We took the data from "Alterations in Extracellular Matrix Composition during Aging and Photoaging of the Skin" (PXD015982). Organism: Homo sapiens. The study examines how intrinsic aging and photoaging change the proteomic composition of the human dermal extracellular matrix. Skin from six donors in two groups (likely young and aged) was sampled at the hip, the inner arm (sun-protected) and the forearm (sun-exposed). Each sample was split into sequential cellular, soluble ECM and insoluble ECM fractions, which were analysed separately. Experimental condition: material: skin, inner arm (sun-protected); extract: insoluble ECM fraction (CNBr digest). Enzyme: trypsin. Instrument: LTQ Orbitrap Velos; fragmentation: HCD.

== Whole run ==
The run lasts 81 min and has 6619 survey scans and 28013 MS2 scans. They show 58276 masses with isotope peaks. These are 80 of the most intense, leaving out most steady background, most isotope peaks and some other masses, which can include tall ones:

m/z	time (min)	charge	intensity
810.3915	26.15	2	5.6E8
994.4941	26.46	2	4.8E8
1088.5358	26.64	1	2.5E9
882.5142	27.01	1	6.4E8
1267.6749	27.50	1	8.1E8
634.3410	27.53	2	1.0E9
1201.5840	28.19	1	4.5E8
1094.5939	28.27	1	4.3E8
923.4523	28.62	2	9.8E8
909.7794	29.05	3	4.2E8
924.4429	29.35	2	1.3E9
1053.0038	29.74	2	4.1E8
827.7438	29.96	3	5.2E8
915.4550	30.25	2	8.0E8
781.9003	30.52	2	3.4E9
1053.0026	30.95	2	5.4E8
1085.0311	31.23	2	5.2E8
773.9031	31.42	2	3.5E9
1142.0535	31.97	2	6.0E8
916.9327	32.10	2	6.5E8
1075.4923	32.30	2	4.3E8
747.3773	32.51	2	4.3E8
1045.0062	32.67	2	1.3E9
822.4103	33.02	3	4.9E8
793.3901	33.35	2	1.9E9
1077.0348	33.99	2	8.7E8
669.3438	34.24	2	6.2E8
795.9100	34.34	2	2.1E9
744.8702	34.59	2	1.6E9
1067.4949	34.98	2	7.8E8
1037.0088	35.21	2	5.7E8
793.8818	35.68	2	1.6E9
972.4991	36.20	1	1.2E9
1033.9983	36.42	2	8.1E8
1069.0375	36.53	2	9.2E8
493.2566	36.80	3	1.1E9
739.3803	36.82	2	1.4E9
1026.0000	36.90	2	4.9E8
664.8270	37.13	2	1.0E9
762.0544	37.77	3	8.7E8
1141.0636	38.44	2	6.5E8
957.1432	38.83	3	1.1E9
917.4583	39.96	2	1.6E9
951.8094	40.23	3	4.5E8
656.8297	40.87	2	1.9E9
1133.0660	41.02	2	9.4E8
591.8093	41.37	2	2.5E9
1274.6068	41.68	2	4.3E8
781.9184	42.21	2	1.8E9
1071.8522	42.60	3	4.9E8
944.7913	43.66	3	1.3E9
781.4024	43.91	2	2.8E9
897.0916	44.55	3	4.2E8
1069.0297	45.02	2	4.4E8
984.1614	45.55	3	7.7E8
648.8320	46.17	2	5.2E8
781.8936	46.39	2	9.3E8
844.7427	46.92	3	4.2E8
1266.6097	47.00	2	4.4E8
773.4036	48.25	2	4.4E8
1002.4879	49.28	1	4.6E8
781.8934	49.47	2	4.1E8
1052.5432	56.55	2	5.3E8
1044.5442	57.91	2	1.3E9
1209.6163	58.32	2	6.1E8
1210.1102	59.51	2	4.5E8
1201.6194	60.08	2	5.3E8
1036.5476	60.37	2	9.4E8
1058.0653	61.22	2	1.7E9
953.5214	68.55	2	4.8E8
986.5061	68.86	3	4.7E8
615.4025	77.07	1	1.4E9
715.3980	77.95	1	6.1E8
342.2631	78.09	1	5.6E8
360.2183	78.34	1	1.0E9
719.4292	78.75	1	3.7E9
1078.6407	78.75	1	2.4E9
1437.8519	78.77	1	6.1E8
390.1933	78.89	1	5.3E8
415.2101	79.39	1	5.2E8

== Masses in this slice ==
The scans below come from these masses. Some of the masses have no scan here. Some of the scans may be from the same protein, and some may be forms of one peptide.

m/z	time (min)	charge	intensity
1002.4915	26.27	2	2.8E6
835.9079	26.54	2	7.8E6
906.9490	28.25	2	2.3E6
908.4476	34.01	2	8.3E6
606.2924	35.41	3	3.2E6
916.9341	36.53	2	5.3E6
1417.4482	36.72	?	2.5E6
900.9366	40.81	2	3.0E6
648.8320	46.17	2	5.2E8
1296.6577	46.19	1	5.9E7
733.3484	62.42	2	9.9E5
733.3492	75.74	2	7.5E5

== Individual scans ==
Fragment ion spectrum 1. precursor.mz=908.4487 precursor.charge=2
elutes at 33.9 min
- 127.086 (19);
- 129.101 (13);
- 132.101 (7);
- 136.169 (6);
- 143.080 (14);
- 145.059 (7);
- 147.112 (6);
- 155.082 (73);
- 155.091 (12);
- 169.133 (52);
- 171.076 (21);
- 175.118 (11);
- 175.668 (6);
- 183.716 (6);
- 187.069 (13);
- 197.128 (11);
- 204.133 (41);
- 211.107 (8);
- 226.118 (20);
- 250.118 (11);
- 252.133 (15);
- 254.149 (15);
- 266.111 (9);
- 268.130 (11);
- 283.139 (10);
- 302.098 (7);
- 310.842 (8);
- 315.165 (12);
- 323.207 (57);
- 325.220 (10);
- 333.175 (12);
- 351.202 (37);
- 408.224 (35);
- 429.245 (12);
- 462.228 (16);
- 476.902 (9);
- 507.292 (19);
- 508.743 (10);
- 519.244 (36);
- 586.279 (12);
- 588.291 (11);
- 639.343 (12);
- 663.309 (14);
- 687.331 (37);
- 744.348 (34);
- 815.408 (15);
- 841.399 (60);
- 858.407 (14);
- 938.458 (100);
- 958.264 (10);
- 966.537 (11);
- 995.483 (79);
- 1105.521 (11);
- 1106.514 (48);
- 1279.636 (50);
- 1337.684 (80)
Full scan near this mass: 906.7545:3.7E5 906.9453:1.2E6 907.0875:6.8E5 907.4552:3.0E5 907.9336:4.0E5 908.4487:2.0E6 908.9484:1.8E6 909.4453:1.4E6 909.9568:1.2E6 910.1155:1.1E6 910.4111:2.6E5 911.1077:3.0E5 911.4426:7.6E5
Best match: GEPGPVGVQGPPGPAGEEGK (0.99)
Ion assignments: 147.11: y1; 204.13: y2; 333.18: y3; 462.23: y4; 519.24: y5; 687.33: y7; 744.35: y8; 841.40: y9; 938.46: y10; 995.48: y11; 1279.64: y14; 815.41: y18++; 187.07: b2; 129.10: y1-H2O; 315.17: y3-H2O; 1105.52: y12-H2O; 1106.51: y12-NH3; 266.11: b3-H2O; 127.09: int. PG-CO; 155.08: int. PG; 169.13: int. PV-CO; 197.13: int. PV; 226.12: int. GPA; 252.13: int. PGP; 254.15: int. GPV; 283.14: int. QGP; 351.20: int. PGPV; 408.22: int. PGPVG; 507.29: int. PGPVGV

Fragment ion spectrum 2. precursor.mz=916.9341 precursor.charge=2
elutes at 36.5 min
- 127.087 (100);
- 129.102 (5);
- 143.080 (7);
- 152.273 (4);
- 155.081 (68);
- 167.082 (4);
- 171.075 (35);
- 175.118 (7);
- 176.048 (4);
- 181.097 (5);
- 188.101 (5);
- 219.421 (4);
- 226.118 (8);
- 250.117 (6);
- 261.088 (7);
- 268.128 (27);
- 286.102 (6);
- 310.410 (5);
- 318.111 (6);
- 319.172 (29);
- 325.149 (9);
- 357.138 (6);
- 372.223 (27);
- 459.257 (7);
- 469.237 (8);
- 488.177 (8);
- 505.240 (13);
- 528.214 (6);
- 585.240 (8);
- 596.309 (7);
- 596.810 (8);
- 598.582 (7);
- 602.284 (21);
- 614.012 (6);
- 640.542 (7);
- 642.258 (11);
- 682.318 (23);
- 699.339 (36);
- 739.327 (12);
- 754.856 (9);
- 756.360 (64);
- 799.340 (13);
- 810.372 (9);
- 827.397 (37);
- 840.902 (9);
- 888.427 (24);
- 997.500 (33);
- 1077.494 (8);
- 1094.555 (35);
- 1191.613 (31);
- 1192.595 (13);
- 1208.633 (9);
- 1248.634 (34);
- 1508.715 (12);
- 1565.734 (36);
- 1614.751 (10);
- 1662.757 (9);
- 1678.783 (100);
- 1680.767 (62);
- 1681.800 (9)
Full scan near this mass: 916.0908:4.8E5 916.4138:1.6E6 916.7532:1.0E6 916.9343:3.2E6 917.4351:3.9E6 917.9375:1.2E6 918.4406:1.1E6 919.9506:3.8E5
Best match: GPP(+15.99)GP(+15.99)M(+15.99)GPPGLAGPPGESGR (0.90)
Ion assignments: 175.12: y1; 319.17: y3; 505.24: y5; 602.28: y6; 699.34: y7; 756.36: y8; 827.40: y9; 997.50: y11; 1094.56: y12; 1191.61: y13; 596.31: y13++; 1248.63: y14; 1508.72: y16; 754.86: y16++; 1565.73: y17; 1678.78: y18; 888.43: y19++; 155.08: b2; 268.13: b3; 325.15: b4; 585.24: b6; 642.26: b7; 1077.49: b12; 682.32: y7-NH3; 739.33: y8-NH3; 810.37: y9-NH3; 250.12: b3-H2O; 127.09: a2; 143.08: int. P(+15.99)G-CO; 171.08: int. P(+15.99)G; 226.12: int. AGP; 261.09: int. P(+15.99)M(+15.99); 318.11: int. GP(+15.99)M(+15.99); 488.18: int. P(+15.99)GP(+15.99)M(+15.99)G; 528.21: int. PP(+15.99)GP(+15.99)M(+15.99); 596.81: y13++ isotope

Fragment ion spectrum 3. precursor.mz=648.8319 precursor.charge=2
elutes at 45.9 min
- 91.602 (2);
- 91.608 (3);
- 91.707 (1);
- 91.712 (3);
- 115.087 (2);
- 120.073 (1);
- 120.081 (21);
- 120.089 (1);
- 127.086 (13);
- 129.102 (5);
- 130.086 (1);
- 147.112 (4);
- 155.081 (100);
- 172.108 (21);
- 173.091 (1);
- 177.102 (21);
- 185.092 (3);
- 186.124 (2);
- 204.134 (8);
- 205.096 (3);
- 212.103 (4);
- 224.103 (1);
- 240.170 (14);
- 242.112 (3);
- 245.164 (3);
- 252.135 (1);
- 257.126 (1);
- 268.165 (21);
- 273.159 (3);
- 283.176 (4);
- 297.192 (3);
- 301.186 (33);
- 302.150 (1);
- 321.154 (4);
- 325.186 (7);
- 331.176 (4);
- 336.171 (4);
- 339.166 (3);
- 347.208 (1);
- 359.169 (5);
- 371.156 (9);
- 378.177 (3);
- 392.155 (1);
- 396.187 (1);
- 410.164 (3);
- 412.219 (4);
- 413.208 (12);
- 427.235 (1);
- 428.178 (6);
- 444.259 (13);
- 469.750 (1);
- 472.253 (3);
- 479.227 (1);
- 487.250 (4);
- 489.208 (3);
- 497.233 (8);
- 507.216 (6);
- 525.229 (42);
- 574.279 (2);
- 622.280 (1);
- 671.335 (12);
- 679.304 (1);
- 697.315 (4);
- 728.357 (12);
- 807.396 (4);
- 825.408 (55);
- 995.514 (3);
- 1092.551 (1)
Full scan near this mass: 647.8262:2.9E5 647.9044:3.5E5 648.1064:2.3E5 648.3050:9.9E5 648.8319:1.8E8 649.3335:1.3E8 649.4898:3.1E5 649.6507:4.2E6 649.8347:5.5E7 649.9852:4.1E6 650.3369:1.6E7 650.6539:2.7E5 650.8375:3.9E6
Best match: GFPGLPGPSGEPGK (0.99)
Ion assignments: 147.11: y1; 204.13: y2; 301.19: y3; 487.25: y5; 574.28: y6; 671.34: y7; 336.17: y7++; 728.36: y8; 825.41: y9; 413.21: y9++; 469.75: y10++; 995.51: y11; 205.10: b2; 302.15: b3; 359.17: b4; 472.25: b5; 129.10: y1-H2O; 130.09: y1-NH3; 186.12: y2-H2O; 283.18: y3-H2O; 412.22: y4-H2O; 807.40: y9-H2O; 177.10: a2; 331.18: a4; 444.26: a5; 224.10: int. GPS-H2O; 242.11: int. GPS; 252.14: int. PGP; 268.17: int. PGL; 325.19: int. GLPG; 339.17: int. PGPS; 371.16: int. PSGE; 396.19: int. PGPSG; 525.23: int. PGPSGE; 120.08: Imm-F

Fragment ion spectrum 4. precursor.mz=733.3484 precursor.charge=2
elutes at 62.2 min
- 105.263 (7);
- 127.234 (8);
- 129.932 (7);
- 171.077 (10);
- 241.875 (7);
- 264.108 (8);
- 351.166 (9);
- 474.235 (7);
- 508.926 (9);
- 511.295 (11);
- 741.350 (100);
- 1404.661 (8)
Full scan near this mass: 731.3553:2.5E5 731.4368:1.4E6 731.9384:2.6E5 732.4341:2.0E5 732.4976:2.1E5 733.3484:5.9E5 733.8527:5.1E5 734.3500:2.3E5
Best match: not identified

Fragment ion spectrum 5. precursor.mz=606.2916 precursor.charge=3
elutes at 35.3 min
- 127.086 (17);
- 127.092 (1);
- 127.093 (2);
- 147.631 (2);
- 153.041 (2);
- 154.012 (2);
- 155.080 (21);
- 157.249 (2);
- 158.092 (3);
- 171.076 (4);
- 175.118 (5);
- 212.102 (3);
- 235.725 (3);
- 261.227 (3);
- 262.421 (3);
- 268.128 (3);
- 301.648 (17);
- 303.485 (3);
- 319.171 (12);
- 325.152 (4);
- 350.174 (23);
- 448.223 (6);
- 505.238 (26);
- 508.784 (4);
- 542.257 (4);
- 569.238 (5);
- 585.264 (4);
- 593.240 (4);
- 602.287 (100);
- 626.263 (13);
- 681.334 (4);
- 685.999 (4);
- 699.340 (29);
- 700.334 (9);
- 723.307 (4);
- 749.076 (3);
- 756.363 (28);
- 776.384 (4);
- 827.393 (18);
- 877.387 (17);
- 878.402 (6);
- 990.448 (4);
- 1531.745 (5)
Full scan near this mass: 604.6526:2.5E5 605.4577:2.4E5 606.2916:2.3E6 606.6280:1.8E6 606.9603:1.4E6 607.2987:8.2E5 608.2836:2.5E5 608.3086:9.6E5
Best match: GPP(+15.99)GPM(+15.99)GPPGLAGPPGESGR (0.40); GPP(+15.99)GP(+15.99)MGPPGLAGPPGESGR (0.20); something else (0.40)
These differ only in where the modification sits.
Ion assignments (first sequence): 175.12: y1; 319.17: y3; 448.22: y4; 505.24: y5; 602.29: y6; 301.65: y6++; 699.34: y7; 350.17: y7++; 756.36: y8; 827.39: y9; 155.08: b2; 268.13: b3; 325.15: b4; 569.24: b6; 626.26: b7; 723.31: b8; 877.39: b10; 158.09: y1-NH3; 585.26: y6-NH3; 681.33: y7-H2O; 1531.75: y17-H2O; 127.09: a2; 171.08: int. P(+15.99)G

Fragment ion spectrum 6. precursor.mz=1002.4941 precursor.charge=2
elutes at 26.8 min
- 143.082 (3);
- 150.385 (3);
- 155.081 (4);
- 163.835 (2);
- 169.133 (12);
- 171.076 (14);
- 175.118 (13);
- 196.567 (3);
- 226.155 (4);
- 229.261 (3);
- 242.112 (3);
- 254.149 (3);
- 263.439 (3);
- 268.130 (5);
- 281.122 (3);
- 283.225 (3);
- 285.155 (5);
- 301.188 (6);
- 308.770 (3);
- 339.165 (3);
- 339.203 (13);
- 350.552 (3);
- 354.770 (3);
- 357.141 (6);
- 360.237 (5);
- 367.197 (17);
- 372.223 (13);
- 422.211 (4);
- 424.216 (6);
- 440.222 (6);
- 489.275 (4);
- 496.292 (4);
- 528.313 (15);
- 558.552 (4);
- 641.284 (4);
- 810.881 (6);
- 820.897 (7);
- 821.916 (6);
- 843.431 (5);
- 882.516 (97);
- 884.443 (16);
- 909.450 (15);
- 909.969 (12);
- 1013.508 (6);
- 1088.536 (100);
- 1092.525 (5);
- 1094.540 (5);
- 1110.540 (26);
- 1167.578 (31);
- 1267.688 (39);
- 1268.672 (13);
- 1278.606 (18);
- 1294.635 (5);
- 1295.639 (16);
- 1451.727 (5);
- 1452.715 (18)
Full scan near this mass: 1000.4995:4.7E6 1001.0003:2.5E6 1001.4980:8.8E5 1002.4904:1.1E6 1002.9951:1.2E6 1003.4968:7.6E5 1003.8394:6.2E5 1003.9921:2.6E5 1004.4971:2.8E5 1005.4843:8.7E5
Best match: GEP(+15.99)GPVGVQGPP(+15.99)GPAGEEGKR (0.75); something else (0.25)
Ion assignments: 175.12: y1; 360.24: y3; 489.28: y4; 843.43: y8; 1013.51: y10; 1110.54: y11; 1167.58: y12; 1295.64: y13; 1451.73: y15; 909.45: y19++; 357.14: b4; 1092.53: y11-H2O; 1278.61: y13-NH3; 254.15: int. GPV; 268.13: int. P(+15.99)GP; 285.16: int. GVQ; 339.17: int. P(+15.99)GPA; 367.20: int. P(+15.99)GPV; 424.22: int. P(+15.99)GPVG

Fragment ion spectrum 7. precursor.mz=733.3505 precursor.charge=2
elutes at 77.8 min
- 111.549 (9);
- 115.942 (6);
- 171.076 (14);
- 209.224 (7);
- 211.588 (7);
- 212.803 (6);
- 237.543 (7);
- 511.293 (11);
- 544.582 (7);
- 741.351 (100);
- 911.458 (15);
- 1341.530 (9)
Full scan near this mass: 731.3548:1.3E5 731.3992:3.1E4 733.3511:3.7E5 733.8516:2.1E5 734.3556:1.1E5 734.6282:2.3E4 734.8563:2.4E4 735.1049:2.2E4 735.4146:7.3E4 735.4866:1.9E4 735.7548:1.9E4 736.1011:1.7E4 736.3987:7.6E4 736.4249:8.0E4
Best match: GEP(+15.99)GPTGLP(+15.99)GPP(+15.99)GER (0.30); something else (0.70)
Ion assignments: 741.35: y7; 911.46: y9; 171.08: int. P(+15.99)G

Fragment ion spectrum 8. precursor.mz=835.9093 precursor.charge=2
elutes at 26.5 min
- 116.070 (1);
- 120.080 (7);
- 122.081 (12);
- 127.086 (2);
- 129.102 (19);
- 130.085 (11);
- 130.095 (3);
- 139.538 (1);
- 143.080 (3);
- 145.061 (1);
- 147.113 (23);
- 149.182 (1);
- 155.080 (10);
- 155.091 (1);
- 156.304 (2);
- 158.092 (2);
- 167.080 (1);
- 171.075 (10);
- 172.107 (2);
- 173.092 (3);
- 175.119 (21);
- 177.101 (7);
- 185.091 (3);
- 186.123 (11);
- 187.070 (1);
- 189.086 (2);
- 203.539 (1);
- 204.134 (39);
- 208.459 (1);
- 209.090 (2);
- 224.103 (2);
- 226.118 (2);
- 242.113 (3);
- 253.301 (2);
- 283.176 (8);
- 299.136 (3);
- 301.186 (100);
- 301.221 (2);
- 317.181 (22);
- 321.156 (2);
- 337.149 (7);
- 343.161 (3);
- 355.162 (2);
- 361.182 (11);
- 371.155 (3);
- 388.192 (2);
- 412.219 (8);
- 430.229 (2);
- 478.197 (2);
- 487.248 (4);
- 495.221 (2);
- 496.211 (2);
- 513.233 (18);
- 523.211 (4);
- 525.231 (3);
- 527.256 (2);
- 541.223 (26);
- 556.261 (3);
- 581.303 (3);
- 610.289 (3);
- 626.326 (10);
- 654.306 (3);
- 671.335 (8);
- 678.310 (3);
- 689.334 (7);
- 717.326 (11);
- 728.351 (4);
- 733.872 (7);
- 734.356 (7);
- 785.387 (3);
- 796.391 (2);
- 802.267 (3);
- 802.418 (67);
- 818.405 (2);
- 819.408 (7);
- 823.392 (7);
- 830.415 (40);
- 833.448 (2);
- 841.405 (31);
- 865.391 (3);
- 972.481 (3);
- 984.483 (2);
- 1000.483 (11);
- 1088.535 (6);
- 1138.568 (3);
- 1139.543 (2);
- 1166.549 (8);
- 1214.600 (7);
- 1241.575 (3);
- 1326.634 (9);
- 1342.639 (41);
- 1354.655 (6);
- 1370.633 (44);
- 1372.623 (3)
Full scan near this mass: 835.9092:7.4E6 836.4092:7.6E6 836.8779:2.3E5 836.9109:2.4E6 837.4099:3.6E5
Against scan 3, the neutral mass is about 374.15 Da heavier. Shared peaks include that scan's y1, y2, y3, y5, y7 and y8.
Best match: GERGFP(+15.99)GLP(+15.99)GPSGEPGK (0.65); something else (0.35)
Ion assignments: 147.11: y1; 204.13: y2; 301.19: y3; 430.23: y4; 487.25: y5; 671.34: y7; 728.35: y8; 841.41: y9; 187.07: b2; 717.33: b7; 830.42: b8; 1000.48: b10; 1370.63: b14; 129.10: y1-H2O; 130.09: y1-NH3; 186.12: y2-H2O; 283.18: y3-H2O; 412.22: y4-H2O; 654.31: y7-NH3; 823.39: y9-H2O; 733.87: y15-H2O++; 1166.55: b12-H2O; 689.33: a7; 802.42: a8; 1342.64: a14; 127.09: int. GP-CO; 143.08: int. P(+15.99)G-CO; 145.06: int. SG; 155.08: int. GP; 167.08: int. PS-H2O; 171.08: int. P(+15.99)G; 185.09: int. PS; 224.10: int. GPS-H2O; 242.11: int. GPS; 299.14: int. GPSG; 355.16: int. P(+15.99)GPS; 371.16: int. PSGE; 525.23: int. PSGEPG; 541.22: int. P(+15.99)GPSGE; 120.08: Imm-F

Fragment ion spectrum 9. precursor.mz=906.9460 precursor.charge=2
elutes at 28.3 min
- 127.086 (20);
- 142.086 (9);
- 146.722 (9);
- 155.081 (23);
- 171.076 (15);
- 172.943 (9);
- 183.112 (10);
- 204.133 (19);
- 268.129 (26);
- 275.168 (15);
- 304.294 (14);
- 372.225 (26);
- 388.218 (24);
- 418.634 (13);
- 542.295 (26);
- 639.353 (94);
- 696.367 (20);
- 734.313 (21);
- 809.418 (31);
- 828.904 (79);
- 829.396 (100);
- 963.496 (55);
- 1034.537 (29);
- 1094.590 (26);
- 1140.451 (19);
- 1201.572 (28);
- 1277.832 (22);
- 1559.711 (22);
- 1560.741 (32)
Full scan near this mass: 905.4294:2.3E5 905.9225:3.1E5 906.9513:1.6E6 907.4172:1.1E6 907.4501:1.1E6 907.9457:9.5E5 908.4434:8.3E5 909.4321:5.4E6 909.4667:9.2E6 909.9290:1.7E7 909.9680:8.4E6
Best match: VGPP(+15.99)GPSGNAGPP(+15.99)GPP(+15.99)GPAGK (0.60); something else (0.40)
Ion assignments: 204.13: y2; 275.17: y3; 372.23: y4; 542.30: y6; 639.35: y7; 696.37: y8; 809.42: y9; 963.50: y11; 1034.54: y12; 828.90: y19++; 127.09: int. GP-CO; 155.08: int. GP; 171.08: int. P(+15.99)G; 268.13: int. GPP(+15.99)

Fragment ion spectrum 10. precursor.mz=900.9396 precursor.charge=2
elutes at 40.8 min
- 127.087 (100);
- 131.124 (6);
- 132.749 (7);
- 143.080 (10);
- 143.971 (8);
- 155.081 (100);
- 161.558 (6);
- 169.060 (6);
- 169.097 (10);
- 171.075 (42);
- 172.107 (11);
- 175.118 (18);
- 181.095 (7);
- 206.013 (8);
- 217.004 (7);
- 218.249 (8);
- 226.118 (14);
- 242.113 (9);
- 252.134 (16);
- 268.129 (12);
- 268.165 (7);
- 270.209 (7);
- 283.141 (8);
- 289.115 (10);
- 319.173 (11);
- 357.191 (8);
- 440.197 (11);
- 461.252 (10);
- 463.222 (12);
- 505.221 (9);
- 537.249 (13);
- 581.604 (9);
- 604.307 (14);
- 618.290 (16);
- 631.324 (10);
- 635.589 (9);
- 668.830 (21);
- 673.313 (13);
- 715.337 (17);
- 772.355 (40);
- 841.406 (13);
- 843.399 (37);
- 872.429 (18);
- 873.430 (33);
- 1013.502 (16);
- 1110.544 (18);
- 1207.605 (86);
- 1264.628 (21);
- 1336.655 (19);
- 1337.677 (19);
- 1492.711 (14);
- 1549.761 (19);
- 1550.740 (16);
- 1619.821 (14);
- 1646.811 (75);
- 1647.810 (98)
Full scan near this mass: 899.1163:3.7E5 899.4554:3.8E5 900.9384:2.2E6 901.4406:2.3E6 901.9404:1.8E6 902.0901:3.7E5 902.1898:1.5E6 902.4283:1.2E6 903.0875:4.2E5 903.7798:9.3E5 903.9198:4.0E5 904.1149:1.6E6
Compared with scan 2, the neutral mass is about 31.99 Da lighter. The peaks in common include that scan's b2, y1 and y3. Moved by the same mass, divided by the ion's charge: scan 2's y18 to 1646.81, y19++ to 872.43.
Best match: GPPGPMGPPGLAGPP(+15.99)GESGR (0.70); something else (0.30)
Ion assignments: 175.12: y1; 319.17: y3; 618.29: y6; 715.34: y7; 772.36: y8; 843.40: y9; 1013.50: y11; 1110.54: y12; 1207.61: y13; 604.31: y13++; 1264.63: y14; 1492.71: y16; 1549.76: y17; 1646.81: y18; 872.43: y19++; 155.08: b2; 252.13: b3; 537.25: b6; 673.31: b8-H2O; 127.09: a2; 143.08: int. P(+15.99)G-CO; 171.08: int. P(+15.99)G; 226.12: int. AGP; 268.13: int. GPP(+15.99); 268.17: int. PGL; 440.20: int. PGPMG; 1647.81: y18 isotope

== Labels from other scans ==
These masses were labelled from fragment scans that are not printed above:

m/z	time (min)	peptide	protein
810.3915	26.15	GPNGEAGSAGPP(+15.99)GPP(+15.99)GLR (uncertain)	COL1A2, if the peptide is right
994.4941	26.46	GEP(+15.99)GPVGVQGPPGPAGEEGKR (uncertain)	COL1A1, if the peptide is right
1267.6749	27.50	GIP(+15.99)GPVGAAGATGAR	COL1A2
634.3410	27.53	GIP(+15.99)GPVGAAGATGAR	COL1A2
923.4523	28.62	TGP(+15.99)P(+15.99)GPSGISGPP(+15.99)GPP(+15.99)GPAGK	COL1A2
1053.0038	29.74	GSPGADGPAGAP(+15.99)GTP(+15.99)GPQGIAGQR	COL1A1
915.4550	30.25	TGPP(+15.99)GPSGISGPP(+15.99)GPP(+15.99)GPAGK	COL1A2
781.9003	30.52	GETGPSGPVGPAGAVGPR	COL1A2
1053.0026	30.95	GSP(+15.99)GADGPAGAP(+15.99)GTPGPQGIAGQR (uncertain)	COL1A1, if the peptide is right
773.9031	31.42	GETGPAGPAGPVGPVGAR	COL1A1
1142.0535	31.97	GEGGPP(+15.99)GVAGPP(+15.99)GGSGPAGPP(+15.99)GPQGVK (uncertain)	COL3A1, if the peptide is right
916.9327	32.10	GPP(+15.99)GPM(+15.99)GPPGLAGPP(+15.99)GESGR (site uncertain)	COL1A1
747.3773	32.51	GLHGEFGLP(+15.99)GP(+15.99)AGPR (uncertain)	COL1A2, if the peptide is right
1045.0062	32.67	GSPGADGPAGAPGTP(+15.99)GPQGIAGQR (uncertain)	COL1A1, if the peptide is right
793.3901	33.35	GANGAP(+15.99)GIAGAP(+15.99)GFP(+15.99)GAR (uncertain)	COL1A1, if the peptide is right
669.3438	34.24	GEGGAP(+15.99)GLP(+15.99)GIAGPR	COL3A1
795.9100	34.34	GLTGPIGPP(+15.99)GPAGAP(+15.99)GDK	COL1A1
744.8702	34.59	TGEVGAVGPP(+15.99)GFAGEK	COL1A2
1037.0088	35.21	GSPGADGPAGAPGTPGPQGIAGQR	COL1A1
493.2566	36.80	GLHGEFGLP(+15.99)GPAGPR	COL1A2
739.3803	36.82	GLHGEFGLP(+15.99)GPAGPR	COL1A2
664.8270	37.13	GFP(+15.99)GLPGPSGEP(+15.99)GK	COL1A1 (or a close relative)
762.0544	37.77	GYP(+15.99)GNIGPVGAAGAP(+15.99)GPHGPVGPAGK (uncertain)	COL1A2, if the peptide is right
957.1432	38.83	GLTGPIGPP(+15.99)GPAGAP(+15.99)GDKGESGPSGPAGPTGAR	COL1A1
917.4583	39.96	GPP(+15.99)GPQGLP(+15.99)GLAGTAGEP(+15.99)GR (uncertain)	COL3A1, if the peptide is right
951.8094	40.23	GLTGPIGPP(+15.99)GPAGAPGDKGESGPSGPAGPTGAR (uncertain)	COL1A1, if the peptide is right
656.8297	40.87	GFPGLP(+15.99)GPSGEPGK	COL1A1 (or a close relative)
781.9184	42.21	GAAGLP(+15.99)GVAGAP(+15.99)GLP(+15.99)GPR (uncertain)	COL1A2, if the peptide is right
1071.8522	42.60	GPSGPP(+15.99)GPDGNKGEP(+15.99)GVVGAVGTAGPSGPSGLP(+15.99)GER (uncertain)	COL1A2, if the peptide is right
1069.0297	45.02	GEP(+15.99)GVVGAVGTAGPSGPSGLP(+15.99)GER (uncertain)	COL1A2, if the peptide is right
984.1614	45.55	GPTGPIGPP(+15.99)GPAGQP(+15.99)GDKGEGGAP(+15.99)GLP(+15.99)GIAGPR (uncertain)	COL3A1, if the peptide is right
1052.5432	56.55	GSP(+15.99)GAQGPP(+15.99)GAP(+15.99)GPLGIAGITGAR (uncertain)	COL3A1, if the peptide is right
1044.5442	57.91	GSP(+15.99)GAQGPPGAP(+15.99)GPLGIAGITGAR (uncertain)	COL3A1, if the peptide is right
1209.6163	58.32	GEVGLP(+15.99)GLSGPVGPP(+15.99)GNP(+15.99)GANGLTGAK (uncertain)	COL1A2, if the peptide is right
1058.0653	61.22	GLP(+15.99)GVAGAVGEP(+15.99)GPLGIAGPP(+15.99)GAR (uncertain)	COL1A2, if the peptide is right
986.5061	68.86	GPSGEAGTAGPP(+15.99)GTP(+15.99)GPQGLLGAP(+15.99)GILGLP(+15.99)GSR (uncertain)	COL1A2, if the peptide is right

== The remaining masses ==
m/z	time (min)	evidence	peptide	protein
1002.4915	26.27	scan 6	GEP(+15.99)GPVGVQGPP(+15.99)GPAGEEGKR (uncertain)	COL1A1, if the peptide is right
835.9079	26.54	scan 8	GERGFP(+15.99)GLP(+15.99)GPSGEPGK (uncertain)	COL1A1 (or a close relative), if the peptide is right
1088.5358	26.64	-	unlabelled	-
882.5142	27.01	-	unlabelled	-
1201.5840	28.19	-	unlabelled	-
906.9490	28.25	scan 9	VGPP(+15.99)GPSGNAGPP(+15.99)GPP(+15.99)GPAGK (uncertain)	COL1A1, if the peptide is right
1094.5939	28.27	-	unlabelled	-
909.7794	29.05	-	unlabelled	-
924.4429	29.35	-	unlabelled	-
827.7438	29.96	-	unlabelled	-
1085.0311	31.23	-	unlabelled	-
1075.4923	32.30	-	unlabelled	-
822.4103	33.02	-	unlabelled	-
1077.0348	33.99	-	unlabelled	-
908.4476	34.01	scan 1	GEPGPVGVQGPPGPAGEEGK	COL1A1
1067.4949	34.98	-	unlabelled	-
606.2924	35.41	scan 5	GPP(+15.99)GPM(+15.99)GPPGLAGPPGESGR (only a guess)	COL1A1, if the peptide is right
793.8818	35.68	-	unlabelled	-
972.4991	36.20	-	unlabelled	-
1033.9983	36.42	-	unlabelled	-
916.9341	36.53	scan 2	GPP(+15.99)GP(+15.99)M(+15.99)GPPGLAGPPGESGR	COL1A1
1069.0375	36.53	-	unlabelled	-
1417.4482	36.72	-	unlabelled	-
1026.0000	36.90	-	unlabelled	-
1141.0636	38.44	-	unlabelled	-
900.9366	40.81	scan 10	GPPGPMGPPGLAGPP(+15.99)GESGR (uncertain)	COL1A1, if the peptide is right
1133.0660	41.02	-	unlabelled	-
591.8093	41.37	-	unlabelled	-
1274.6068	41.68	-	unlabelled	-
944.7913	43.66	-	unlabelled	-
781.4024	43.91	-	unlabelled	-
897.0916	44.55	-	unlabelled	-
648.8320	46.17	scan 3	GFPGLPGPSGEPGK	COL1A1 (or a close relative)
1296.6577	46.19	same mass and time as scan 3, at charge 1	GFPGLPGPSGEPGK	COL1A1 (or a close relative)
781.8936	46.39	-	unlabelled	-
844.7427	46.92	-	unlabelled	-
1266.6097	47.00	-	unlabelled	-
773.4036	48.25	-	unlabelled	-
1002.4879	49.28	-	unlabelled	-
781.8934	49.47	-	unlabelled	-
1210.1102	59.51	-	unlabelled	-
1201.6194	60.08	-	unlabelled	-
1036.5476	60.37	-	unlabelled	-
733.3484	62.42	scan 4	unlabelled	-
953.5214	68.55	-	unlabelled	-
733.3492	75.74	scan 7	GEP(+15.99)GPTGLP(+15.99)GPP(+15.99)GER (only a guess)	COL1A1, if the peptide is right
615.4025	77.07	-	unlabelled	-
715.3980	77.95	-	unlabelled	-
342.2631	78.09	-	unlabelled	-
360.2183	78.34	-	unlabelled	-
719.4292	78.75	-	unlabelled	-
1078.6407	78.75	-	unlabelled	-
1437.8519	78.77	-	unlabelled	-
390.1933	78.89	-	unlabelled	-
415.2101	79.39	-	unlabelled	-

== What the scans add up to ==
- Scans 1, 2 and 3: 3 peptides of Collagen alpha-1(I) chain (COL1A1, P02452). These scans cover residues 449-468, 971-984 and 995-1014 of its 1464 residues. 1 of the peptides could also come from a close relative. Scans 5, 6, 7, 8, 9 and 10 may belong here too.